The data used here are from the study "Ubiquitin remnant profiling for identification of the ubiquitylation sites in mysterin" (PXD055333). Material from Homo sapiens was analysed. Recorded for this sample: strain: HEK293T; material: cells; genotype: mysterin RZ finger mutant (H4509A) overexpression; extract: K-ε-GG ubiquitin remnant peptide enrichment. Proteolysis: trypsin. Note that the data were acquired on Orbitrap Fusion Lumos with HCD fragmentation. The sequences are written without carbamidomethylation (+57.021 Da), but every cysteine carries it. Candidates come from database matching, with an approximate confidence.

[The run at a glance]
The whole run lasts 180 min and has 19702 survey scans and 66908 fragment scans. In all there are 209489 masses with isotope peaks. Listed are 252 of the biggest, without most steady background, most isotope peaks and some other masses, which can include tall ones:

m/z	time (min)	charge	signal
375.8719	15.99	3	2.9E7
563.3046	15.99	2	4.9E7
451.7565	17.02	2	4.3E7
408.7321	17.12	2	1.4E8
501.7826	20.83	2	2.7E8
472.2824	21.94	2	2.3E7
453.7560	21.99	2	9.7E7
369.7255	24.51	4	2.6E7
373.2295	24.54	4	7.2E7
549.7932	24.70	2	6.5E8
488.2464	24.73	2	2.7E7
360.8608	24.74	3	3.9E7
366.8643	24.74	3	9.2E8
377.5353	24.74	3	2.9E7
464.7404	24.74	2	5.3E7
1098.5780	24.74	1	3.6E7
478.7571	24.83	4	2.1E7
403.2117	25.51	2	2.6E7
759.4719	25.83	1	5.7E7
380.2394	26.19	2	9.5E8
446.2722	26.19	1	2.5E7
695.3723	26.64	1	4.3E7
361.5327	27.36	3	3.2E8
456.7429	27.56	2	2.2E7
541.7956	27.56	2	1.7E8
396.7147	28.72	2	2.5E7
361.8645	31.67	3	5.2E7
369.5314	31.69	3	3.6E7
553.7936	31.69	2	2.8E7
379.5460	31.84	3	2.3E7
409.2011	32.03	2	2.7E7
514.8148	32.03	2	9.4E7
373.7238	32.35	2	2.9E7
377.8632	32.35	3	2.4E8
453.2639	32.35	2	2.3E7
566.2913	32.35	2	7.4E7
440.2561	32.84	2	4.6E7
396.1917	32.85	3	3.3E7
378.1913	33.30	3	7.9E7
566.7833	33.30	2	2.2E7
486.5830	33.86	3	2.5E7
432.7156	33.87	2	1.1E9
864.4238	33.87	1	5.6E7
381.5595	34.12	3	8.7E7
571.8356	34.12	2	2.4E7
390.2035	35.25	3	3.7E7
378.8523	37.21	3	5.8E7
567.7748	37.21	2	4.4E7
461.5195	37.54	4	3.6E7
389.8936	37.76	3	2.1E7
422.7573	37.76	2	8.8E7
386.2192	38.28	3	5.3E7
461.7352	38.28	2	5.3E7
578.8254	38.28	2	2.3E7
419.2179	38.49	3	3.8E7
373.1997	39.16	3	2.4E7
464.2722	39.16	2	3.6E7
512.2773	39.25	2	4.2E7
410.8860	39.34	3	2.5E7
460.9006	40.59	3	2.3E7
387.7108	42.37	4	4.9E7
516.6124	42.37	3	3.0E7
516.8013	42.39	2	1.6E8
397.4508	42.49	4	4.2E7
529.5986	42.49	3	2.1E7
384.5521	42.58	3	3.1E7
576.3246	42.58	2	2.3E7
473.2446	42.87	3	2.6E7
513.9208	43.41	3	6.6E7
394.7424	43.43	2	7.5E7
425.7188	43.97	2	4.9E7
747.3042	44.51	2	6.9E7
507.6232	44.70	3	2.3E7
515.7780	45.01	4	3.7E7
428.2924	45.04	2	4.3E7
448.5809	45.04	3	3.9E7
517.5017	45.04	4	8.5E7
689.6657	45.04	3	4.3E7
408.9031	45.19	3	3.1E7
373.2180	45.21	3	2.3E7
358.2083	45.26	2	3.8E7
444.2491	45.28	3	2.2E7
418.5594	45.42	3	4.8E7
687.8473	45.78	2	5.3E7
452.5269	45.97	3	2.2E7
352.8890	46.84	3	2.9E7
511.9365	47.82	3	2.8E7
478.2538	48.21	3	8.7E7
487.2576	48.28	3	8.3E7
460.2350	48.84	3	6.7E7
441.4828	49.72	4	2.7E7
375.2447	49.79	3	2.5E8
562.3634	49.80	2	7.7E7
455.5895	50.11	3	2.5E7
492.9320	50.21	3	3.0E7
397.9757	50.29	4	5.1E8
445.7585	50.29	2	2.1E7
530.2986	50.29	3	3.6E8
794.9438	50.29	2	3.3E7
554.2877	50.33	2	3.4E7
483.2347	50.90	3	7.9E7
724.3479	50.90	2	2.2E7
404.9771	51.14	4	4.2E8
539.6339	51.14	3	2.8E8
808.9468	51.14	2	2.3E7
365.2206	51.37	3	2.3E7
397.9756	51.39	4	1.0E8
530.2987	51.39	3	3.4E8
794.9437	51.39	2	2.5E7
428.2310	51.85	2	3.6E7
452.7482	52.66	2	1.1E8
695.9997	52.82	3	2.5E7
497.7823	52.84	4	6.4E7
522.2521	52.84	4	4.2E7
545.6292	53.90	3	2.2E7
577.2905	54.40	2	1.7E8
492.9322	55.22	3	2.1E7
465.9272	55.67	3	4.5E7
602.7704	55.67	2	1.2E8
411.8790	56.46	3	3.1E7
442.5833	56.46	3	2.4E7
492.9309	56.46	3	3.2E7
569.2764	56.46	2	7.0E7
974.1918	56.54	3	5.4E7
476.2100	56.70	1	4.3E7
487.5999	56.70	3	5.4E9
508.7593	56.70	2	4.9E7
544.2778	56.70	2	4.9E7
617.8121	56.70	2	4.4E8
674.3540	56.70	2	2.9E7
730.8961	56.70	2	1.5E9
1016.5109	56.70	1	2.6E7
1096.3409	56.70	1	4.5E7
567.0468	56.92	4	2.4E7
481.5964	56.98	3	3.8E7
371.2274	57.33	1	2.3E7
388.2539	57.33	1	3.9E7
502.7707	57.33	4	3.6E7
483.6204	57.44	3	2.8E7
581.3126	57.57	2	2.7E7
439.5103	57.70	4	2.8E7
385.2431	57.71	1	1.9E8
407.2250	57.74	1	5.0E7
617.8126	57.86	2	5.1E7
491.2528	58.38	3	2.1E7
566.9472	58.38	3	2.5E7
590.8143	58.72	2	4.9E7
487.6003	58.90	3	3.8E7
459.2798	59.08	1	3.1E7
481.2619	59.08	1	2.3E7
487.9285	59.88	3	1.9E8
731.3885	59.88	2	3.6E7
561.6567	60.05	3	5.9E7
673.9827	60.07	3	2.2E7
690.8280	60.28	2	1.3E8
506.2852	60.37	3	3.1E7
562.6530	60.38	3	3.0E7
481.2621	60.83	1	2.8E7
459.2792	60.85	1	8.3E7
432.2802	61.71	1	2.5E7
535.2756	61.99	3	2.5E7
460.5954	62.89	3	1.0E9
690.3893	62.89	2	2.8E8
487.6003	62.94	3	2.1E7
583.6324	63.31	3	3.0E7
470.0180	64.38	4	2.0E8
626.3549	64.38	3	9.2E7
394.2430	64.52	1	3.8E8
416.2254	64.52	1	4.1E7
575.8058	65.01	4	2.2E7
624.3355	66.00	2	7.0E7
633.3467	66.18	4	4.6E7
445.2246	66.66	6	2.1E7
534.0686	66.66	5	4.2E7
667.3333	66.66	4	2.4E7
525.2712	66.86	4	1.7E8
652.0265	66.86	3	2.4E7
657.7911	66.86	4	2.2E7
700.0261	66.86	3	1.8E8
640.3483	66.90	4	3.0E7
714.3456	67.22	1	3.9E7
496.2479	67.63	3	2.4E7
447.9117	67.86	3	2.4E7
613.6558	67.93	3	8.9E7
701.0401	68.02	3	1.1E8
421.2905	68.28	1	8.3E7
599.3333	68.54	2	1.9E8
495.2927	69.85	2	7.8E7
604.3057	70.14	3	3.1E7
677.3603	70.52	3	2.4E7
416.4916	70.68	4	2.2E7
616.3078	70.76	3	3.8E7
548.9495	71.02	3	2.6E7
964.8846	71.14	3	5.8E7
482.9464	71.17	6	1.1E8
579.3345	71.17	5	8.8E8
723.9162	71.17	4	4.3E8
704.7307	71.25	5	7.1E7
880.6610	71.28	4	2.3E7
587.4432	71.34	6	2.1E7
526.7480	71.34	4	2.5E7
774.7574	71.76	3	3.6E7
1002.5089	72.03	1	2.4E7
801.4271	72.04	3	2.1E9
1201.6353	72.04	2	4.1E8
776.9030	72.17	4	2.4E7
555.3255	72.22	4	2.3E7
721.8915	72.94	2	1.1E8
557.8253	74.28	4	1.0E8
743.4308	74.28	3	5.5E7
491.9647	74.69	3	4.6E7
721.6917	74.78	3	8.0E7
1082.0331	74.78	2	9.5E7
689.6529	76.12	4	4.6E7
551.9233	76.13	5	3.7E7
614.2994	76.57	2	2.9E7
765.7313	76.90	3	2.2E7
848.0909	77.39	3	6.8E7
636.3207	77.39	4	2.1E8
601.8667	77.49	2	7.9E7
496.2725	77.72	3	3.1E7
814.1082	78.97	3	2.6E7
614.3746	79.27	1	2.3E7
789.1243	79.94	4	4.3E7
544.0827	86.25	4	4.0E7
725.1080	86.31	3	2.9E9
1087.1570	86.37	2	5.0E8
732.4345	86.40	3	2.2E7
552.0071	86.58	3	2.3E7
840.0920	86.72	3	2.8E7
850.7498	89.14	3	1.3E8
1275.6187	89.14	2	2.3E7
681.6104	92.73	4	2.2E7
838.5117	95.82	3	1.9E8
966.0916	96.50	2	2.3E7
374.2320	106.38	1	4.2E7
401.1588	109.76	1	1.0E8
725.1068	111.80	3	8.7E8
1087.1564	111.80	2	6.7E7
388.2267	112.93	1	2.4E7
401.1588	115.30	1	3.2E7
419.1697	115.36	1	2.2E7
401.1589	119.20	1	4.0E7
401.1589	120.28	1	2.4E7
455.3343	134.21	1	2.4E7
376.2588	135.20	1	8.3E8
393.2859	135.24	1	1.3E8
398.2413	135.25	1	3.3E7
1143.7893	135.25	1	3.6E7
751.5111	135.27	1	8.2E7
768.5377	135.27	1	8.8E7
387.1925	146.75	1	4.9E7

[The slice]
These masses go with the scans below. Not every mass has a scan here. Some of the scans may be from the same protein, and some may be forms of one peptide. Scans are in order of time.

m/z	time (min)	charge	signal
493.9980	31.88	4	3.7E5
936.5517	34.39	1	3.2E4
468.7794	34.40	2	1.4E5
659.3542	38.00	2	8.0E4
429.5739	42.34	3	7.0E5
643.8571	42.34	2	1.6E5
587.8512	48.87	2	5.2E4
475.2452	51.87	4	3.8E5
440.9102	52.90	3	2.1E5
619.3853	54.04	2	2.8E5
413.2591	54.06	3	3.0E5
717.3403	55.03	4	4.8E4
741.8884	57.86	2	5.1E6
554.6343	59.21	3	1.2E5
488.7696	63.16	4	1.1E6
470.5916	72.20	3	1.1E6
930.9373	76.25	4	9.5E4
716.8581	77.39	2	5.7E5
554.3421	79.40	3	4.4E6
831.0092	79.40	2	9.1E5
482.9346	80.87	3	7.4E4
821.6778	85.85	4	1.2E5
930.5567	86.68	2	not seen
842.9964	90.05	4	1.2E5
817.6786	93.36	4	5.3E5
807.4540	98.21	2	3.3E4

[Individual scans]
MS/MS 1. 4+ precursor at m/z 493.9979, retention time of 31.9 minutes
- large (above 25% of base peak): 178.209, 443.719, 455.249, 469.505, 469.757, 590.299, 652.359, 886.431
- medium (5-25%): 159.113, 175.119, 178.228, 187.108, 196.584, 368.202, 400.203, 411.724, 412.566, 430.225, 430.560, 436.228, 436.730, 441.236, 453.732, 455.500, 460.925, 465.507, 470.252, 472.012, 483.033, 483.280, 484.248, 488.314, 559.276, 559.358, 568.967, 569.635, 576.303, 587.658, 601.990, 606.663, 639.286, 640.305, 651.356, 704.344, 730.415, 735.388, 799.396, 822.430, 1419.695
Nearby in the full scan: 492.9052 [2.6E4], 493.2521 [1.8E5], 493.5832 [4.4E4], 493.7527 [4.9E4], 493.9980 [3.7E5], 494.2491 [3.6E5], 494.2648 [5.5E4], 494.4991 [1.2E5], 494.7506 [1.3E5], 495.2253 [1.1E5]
Peptide: QGSLPQTSSAPK[GG]QETSGR
Estimated confidence: tentative
Source protein: Zinc finger protein 777 (ZNF777, Q9ULD5), if the peptide is right
Explained peaks: 175.119 is y1; 640.305 is b12-NH3(2+); 704.344 is b13-NH3(2+); 799.396 is b8; 886.431 is b9

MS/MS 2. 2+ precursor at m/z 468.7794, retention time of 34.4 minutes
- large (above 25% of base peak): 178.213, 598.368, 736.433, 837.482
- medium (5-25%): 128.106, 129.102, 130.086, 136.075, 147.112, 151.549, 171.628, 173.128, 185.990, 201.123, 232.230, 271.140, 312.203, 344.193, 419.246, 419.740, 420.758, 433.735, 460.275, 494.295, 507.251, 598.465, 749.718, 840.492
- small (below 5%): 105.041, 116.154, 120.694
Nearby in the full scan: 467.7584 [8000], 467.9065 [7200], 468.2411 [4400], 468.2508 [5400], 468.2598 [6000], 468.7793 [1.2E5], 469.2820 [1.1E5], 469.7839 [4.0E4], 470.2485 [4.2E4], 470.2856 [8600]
Peptide: VTK[GG]TFVK
Estimated confidence: good
Source protein: V-type proton ATPase 116 kDa subunit a 2 (ATP6V0A2, Q9Y487)
Explained peaks: 129.102 is y1-H2O; 130.086 is y1-NH3; 147.112 is y1; 173.128 is a2; 201.123 is b2; 419.246 is y6(2+); 494.295 is y4; 736.433 is y5; 837.482 is y6

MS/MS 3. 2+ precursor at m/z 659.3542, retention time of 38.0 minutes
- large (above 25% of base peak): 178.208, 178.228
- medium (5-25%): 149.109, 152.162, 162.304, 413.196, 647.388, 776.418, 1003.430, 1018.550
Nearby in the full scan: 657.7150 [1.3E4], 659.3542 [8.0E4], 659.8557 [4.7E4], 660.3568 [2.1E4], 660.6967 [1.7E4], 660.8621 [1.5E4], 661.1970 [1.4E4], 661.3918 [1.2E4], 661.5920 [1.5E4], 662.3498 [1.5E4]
Peptide: EAVK[GG]EIQTSAK
Estimated confidence: tentative
Source protein: Cytoskeleton-associated protein 4 (CKAP4, Q07065), if the peptide is right
Explained peaks: 776.418 is y7; 1018.550 is y8

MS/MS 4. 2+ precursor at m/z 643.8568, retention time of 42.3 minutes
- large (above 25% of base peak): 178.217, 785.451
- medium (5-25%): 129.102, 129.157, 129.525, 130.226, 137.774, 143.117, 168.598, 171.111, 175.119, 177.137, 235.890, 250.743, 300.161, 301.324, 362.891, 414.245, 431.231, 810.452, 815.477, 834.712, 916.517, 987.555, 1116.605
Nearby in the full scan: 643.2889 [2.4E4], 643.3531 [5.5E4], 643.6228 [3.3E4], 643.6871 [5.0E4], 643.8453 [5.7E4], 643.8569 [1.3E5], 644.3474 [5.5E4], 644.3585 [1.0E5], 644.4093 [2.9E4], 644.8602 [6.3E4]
Peptide: AVEATGEK[GG]VLR
Estimated confidence: firm
Source protein: Protein UXT (UXT, Q9UBK9)
Explained peaks: 143.117 is a2; 171.111 is b2; 175.119 is y1; 300.161 is b3; 815.477 is y6; 916.517 is y7; 987.555 is y8; 1116.605 is y9

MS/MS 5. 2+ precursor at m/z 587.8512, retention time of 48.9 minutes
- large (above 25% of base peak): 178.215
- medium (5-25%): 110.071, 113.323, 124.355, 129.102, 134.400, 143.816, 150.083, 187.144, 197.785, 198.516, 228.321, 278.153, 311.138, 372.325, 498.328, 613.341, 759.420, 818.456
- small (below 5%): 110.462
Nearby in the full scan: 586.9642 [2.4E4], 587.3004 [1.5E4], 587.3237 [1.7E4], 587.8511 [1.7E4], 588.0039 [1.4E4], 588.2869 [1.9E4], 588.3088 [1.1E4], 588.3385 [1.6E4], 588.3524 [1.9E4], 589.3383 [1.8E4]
Peptide: no confident match

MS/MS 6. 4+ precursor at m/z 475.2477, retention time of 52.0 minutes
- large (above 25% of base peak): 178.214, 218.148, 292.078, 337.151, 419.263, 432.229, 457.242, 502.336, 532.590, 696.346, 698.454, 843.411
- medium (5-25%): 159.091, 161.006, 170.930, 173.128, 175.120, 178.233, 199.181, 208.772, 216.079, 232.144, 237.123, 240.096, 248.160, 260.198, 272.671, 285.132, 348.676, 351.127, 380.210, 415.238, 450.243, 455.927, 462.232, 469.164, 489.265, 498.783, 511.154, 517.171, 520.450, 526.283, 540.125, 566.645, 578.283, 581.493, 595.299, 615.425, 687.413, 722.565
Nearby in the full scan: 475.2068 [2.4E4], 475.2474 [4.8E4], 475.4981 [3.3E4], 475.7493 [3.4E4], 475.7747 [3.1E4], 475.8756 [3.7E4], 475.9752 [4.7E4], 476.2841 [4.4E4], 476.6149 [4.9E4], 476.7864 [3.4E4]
Peptide: HFIQSLSK[GG]FPHESAR
Estimated confidence: good
Source protein: Superkiller complex protein 3 (SKIC3, Q6PGP7)
Explained peaks: 175.120 is y1; 285.132 is b2; 348.676 is y6(2+); 380.210 is b3-H2O; 462.232 is y4; 526.283 is b4; 578.283 is y9-NH3(2+); 595.299 is b5-H2O; 696.346 is y6; 843.411 is y7

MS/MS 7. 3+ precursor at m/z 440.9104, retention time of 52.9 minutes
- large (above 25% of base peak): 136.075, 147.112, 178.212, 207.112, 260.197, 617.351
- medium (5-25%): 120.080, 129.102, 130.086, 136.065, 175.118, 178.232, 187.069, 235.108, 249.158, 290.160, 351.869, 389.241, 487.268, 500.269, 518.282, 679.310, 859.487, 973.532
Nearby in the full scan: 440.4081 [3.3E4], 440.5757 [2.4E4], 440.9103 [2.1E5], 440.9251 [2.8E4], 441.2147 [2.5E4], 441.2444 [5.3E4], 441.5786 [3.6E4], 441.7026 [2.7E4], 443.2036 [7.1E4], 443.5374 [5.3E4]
Peptide: AYINK[GG]VEELK
Estimated confidence: firm
Source protein: Acyl-CoA-binding protein (DBI, P07108)
Explained peaks: 129.102 is y1-H2O; 130.086 is y1-NH3; 136.075 is imm(Y); 147.112 is y1; 207.112 is a2; 235.108 is b2; 260.197 is y2; 389.241 is y3; 487.268 is y7(2+); 500.269 is y4-H2O; 518.282 is y4; 617.351 is y5; 859.487 is y6; 973.532 is y7

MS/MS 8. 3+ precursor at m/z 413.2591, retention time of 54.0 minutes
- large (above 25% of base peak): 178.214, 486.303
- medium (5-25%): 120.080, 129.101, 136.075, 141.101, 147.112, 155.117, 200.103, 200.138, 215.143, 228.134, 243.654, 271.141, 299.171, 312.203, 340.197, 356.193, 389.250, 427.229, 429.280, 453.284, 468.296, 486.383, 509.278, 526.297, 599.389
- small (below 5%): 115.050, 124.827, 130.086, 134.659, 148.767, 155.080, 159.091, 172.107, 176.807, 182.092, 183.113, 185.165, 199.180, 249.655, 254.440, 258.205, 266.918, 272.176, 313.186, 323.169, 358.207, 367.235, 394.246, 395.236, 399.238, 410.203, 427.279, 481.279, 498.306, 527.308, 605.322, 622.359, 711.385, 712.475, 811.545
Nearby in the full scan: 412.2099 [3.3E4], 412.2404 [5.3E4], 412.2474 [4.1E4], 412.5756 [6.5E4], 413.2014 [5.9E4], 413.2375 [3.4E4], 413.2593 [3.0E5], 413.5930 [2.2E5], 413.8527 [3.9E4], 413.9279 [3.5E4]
Peptide: NIQAVLLPK[GG]K
Estimated confidence: firm
Source protein: Histone H2AX (H2AX, P16104) (or a close relative)
Explained peaks: 129.101 is y1-H2O; 130.086 is y1-NH3; 147.112 is y1; 172.107 is internal QA-CO; 200.103 is internal QA; 200.138 is a2; 228.134 is b2; 243.654 is y3(2+); 299.171 is internal QAV; 312.203 is internal PK[GG]-CO; 313.186 is internal IQA; 340.197 is internal PK[GG]; 356.193 is b3; 389.250 is y2; 399.238 is a4; 410.203 is b4-NH3; 427.229 is b4; 453.284 is internal LPK[GG]; 486.303 is y3; 498.306 is a5; 526.297 is b5; 599.389 is y4; 622.359 is b6-NH3; 712.475 is y5; 811.545 is y6

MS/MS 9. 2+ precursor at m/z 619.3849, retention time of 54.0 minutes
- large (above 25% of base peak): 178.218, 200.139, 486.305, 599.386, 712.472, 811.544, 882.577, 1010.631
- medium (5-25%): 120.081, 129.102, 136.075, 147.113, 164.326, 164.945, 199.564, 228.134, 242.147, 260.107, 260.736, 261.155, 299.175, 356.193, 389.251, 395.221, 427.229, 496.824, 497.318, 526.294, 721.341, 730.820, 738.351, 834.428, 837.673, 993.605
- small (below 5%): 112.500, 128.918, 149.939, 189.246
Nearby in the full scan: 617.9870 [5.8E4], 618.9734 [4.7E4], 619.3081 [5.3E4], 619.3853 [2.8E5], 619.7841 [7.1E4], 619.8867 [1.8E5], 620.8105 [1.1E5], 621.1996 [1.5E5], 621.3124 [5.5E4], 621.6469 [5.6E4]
The same neutral mass as scan 8, at another charge and at about the same time. Shared peaks include scan 8's b4, b5, y1, y2, y3, y4, y5 and y6.
Peptide: NIQAVLLPK[GG]K
Estimated confidence: firm
Source protein: Histone H2AX (H2AX, P16104) (or a close relative)
Explained peaks: 129.102 is y1-H2O; 147.113 is y1; 200.139 is a2; 228.134 is b2; 356.193 is b3; 389.251 is y2; 427.229 is b4; 486.305 is y3; 526.294 is b5; 599.386 is y4; 712.472 is y5; 811.544 is y6; 882.577 is y7; 993.605 is y8-NH3; 1010.631 is y8

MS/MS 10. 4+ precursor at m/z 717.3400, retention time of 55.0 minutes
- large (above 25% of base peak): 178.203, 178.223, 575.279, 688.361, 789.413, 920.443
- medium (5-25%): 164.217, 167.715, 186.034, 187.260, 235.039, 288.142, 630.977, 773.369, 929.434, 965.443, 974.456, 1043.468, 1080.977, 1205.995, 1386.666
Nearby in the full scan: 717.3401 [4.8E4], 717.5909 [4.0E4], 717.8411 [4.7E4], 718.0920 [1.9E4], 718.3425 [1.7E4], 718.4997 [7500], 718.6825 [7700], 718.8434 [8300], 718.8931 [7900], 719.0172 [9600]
Peptide: SKIK[GG]DDGPSQSESATETAMTLPSESR
Estimated confidence: speculative
Not ruled out: SK[GG]IKDDGPSQSESATETAMTLPSESR [speculative]
Localization is not certain.
Source protein: Leucine-rich repeat-containing protein 40 (LRRC40, Q9H9A6), if the peptide is right
Explained peaks, taking the likeliest candidate: 288.142 is y5(2+); 575.279 is y5; 688.361 is y6; 789.413 is y7; 920.443 is y8; 929.434 is b17-H2O(2+); 965.443 is b18-NH3(2+); 974.456 is y9-NH3; 1080.977 is b20-H2O(2+); 1386.666 is b12

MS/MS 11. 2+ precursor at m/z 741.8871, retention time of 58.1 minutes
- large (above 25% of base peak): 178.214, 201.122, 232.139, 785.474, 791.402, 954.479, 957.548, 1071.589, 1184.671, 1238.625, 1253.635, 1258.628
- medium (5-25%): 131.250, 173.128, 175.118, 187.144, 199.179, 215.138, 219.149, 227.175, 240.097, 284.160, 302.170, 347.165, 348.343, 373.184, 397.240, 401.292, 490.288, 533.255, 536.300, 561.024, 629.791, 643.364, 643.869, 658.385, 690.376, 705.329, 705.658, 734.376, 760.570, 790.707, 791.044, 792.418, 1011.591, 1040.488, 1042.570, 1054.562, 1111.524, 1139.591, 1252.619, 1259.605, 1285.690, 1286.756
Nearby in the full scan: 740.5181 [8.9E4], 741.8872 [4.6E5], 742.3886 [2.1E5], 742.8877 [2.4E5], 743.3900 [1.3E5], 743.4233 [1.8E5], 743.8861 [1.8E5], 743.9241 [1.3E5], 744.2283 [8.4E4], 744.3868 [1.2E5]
Peptide: unknown

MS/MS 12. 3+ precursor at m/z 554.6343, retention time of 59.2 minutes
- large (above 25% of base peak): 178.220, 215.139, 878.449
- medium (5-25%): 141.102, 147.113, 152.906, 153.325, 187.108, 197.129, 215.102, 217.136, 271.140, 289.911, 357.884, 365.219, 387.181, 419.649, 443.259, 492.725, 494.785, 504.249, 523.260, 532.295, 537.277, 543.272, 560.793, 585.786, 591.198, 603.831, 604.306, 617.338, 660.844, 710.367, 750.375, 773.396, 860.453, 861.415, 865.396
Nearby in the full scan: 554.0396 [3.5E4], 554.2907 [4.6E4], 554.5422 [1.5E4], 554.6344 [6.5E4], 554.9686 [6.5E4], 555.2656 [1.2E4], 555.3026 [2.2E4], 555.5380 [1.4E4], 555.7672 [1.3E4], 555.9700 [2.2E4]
Peptide: ELVSLK[GG]QEQQAFK
Estimated confidence: firm
Source protein: Cytoskeleton-associated protein 4 (CKAP4, Q07065)
Explained peaks: 147.113 is y1; 215.139 is a2; 365.219 is y3; 560.793 is y8(2+); 604.306 is y5-NH3; 617.338 is y9(2+); 660.844 is y10(2+); 750.375 is y6; 861.415 is y7-NH3; 878.449 is y7

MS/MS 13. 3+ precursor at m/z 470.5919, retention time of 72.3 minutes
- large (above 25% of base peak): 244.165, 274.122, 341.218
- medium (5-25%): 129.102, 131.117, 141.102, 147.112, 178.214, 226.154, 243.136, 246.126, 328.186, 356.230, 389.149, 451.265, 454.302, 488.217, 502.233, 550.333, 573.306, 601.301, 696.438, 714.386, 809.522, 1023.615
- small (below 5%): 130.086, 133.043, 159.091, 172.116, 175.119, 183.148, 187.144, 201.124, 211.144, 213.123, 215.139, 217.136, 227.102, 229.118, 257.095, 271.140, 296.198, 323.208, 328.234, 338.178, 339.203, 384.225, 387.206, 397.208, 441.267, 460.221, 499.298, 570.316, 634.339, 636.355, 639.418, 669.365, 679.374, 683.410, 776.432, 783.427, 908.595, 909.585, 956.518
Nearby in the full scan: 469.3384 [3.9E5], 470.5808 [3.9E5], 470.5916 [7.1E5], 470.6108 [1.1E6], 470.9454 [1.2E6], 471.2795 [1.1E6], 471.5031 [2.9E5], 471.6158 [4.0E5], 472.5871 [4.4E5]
Peptide: FK[GG]MLPEVLYR
Estimated confidence: good
Source protein: Leucine-rich repeat-containing protein 40 (LRRC40, Q9H9A6)
Explained peaks: 175.119 is y1; 338.178 is y2; 451.265 is y3; 550.333 is y4; 634.339 is b4; 679.374 is y5; 776.432 is y6

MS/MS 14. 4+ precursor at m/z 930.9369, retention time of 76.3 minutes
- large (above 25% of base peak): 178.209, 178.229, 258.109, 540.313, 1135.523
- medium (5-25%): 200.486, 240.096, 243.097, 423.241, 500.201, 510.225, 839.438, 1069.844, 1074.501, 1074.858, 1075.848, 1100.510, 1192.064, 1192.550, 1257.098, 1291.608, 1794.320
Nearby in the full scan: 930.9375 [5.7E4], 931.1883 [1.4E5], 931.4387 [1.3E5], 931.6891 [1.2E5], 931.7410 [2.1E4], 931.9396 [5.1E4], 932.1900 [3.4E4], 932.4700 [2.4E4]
Peptide: [Acetyl]-AEQEPTAEQLAQIAAENEEDEHSVNYK[GG]PPAQK
Estimated confidence: tentative
Source protein: Rho GDP-dissociation inhibitor 1 (ARHGDIA, P52565), if the peptide is right
Explained peaks: 243.097 is b2; 500.201 is b4; 540.313 is y5; 1074.501 is y28(3+); 1135.523 is y19(2+); 1192.064 is y20(2+); 1192.550 is b11-H2O; 1291.608 is y22(2+)

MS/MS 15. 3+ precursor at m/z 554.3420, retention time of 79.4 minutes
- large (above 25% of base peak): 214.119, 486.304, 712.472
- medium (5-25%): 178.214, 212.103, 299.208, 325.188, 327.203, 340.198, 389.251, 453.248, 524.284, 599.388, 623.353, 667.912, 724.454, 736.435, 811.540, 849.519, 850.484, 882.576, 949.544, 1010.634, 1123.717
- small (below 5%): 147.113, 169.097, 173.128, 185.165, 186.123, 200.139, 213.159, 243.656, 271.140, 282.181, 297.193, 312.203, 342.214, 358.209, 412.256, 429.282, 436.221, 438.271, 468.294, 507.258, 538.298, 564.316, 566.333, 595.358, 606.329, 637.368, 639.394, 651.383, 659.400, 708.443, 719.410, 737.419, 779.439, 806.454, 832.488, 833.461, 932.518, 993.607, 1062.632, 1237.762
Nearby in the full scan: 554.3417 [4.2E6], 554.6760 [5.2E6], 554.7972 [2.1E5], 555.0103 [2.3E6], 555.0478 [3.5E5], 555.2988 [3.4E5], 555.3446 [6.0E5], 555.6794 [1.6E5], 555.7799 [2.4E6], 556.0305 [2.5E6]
Against scan 8, this peptide measures about 423.25 Da heavier. Recurring here: that scan's y1, y2, y3, y3(2+), y4, y5 and y6. Moved by the same mass: that scan's b2 to 651.383 (b7 here), b3 to 779.439 (b8 here), b4 to 850.484 (b9 here), b5 to 949.544 (b10 here).
Peptide: GGVLPNIQAVLLPK[GG]K
Estimated confidence: firm
Source protein: Histone H2AX (H2AX, P16104) (or a close relative)
Explained peaks: 147.113 is y1; 185.165 is internal VL-CO; 186.123 is a3; 212.103 is internal PN; 213.159 is internal VL; 214.119 is b3; 243.656 is y3(2+); 299.208 is a4; 312.203 is internal PK[GG]-CO; 325.188 is internal LPN; 327.203 is b4; 340.198 is internal PK[GG]; 389.251 is y2; 412.256 is internal IQAV; 438.271 is internal LPNI; 453.248 is internal PNIQ; 468.294 is y3-H2O; 486.304 is y3; 524.284 is internal PNIQA; 538.298 is b6; 599.388 is y4; 623.353 is internal PNIQAV; 651.383 is b7; 659.400 is y11-NH3(2+); 667.912 is y11(2+); 712.472 is y5; 724.454 is y12(2+); 779.439 is b8; 811.540 is y6; 850.484 is b9; 882.576 is y7; 932.518 is b10-NH3; 949.544 is b10; 993.607 is y8-NH3; 1010.634 is y8; 1062.632 is b11; 1123.717 is y9; 1237.762 is y10

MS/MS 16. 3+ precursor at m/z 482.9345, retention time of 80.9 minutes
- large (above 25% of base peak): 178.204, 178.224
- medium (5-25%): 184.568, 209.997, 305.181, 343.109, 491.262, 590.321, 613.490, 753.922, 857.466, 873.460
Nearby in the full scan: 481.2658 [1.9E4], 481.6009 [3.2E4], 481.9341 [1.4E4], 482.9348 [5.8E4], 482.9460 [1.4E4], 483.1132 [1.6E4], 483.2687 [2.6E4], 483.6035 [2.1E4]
Peptide: ALK[GG]FPWVWTGK
Estimated confidence: good
Source protein: Sacsin (SACS, Q9NZJ4)
Explained peaks: 305.181 is y3; 491.262 is y4; 857.466 is b6; 873.460 is y7

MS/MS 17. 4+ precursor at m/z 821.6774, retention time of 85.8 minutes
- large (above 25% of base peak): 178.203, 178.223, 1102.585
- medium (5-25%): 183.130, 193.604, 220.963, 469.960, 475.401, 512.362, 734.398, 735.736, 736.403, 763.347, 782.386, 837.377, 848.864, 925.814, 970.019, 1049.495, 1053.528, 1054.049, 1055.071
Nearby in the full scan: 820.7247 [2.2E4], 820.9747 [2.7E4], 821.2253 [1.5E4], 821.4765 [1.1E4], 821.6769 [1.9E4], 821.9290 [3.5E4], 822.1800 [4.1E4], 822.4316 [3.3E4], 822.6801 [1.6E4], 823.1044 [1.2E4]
Peptide: ADIPLPEGEASPPAPPLK[GG]QVLEM[Oxidation]QEQLQK
Estimated confidence: tentative
Source protein: V-type proton ATPase 116 kDa subunit a 2 (ATP6V0A2, Q9Y487), if the peptide is right
Explained peaks: 970.019 is y15(2+); 1049.495 is y8; 1054.049 is y17(2+); 1102.585 is y18(2+)

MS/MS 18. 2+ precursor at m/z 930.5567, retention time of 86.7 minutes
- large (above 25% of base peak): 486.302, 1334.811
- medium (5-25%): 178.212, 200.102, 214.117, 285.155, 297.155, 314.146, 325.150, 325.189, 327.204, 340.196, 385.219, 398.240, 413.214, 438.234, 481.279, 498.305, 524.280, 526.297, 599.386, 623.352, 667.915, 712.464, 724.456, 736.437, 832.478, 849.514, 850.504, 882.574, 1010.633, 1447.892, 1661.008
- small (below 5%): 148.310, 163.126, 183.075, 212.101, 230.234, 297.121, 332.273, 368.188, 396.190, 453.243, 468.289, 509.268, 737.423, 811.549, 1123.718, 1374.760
Against scan 15, the neutral mass is about 199.09 Da heavier. Recurring here: scan 15's y3, y4, y5, y7, y8, y9, y11(2+) and y12(2+). Shifted by that mass: that scan's b3 to 413.214 (b5 here), b4 to 526.297 (b6 here).
Peptide: AQGGVLPNIQAVLLPK[GG]K
Estimated confidence: fair
Not ruled out: AQGGVLPNIQAVLLPKK[GG] [speculative]
Localization is not certain.
Source protein: Histone H2AX (H2AX, P16104) (or a close relative)
Explained peaks, taking the likeliest candidate: 183.075 is b2-NH3; 200.102 is b2; 212.101 is internal PN; 214.117 is internal GGV; 297.121 is b4-NH3; 314.146 is b4; 325.189 is internal LPN; 327.204 is internal GGVL; 340.196 is internal PK[GG]; 385.219 is a5; 396.190 is b5-NH3; 413.214 is b5; 453.243 is internal PNIQ; 468.289 is y3-H2O; 486.302 is y3; 498.305 is a6; 509.268 is b6-NH3; 524.280 is internal PNIQA; 526.297 is b6; 599.386 is y4; 623.352 is b7; 667.915 is y11(2+); 712.464 is y5; 724.456 is y12(2+); 882.574 is y7; 1010.633 is y8; 1123.718 is y9; 1334.811 is y11; 1447.892 is y12; 1661.008 is y15

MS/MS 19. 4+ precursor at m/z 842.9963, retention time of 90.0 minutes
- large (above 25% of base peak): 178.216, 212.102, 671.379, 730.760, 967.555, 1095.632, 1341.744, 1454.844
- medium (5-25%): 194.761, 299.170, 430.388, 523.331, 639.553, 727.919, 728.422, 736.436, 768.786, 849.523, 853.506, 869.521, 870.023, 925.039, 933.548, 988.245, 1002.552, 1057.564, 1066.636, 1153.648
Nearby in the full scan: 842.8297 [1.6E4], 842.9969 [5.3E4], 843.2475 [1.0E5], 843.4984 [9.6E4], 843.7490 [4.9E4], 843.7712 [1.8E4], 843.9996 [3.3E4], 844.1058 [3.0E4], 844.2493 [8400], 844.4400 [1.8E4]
Peptide: not identified

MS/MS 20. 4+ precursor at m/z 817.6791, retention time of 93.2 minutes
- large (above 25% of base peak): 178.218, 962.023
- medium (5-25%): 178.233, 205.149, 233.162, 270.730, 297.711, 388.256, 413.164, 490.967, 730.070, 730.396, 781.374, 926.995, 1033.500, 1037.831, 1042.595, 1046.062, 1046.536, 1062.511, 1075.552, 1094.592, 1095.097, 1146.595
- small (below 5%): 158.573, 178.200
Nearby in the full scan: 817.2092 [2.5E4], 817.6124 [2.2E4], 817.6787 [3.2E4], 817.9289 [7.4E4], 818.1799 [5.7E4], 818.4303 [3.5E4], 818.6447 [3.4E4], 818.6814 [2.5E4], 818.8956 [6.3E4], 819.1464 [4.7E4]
Peptide: ADIPLPEGEASPPAPPLK[GG]QVLEMQEQLQK
Estimated confidence: tentative
Source protein: V-type proton ATPase 116 kDa subunit a 2 (ATP6V0A2, Q9Y487), if the peptide is right
Explained peaks: 388.256 is y3; 413.164 is internal PEGE; 730.070 is y18(3+); 962.023 is y15(2+); 1033.500 is y8; 1046.062 is y17(2+); 1062.511 is b11-H2O; 1094.592 is y18(2+); 1095.097 is y18(2+)+i; 1146.595 is y9

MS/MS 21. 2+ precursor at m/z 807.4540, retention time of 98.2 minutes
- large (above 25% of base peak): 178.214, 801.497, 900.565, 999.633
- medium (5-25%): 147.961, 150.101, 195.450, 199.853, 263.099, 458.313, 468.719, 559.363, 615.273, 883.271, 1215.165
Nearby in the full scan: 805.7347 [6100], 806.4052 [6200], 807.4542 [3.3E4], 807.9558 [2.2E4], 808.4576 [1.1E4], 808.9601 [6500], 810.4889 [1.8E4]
Peptide: [Gln->pyro-Glu]-QLFDQVVK[GG]TIGLR
Estimated confidence: good
Source protein: Ezrin (EZR, P15311) (or a close relative)
Explained peaks: 458.313 is y4; 559.363 is y5; 615.273 is b5; 801.497 is y6; 900.565 is y7; 999.633 is y8

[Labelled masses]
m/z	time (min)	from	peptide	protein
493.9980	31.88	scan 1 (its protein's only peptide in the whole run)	QGSLPQTSSAPK[GG]QETSGR (only a guess)	ZNF777, if the peptide is right (rests on one peptide)
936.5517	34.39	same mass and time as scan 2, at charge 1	VTK[GG]TFVK	ATP6V0A2
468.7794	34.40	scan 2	VTK[GG]TFVK	ATP6V0A2
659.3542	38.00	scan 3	EAVK[GG]EIQTSAK (uncertain)	CKAP4, if the peptide is right
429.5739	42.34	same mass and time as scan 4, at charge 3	AVEATGEK[GG]VLR	UXT
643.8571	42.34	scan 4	AVEATGEK[GG]VLR	UXT
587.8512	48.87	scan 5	not assigned	-
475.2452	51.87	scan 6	HFIQSLSK[GG]FPHESAR	SKIC3
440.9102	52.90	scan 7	AYINK[GG]VEELK	DBI
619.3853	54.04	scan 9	NIQAVLLPK[GG]K	H2AX (or a close relative)
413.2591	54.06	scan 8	NIQAVLLPK[GG]K	H2AX (or a close relative)
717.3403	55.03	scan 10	SKIK[GG]DDGPSQSESATETAMTLPSESR (only a guess)	LRRC40, if the peptide is right
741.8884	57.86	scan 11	not assigned	-
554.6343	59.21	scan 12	ELVSLK[GG]QEQQAFK	CKAP4
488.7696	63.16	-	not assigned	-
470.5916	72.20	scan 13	FK[GG]MLPEVLYR	LRRC40
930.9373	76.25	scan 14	[Acetyl]-AEQEPTAEQLAQIAAENEEDEHSVNYK[GG]PPAQK (uncertain)	ARHGDIA, if the peptide is right
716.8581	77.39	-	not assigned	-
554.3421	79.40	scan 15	GGVLPNIQAVLLPK[GG]K	H2AX (or a close relative)
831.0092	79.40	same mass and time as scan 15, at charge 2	GGVLPNIQAVLLPK[GG]K	H2AX (or a close relative)
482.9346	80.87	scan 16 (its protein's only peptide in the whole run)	ALK[GG]FPWVWTGK	SACS (rests on one peptide)
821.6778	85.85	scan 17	ADIPLPEGEASPPAPPLK[GG]QVLEM[Oxidation]QEQLQK (uncertain)	ATP6V0A2, if the peptide is right
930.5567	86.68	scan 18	AQGGVLPNIQAVLLPK[GG]K (site uncertain)	H2AX (or a close relative)
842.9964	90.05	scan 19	not assigned	-
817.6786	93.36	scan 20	ADIPLPEGEASPPAPPLK[GG]QVLEMQEQLQK (uncertain)	ATP6V0A2, if the peptide is right
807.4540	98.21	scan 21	[Gln->pyro-Glu]-QLFDQVVK[GG]TIGLR	EZR (or a close relative)

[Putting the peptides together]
- Scans 8, 9, 15 and 18: 3 peptides of Histone H2AX (H2AX, P16104). These scans cover residues 104-120 of its 143 residues. Each could also come from a close relative.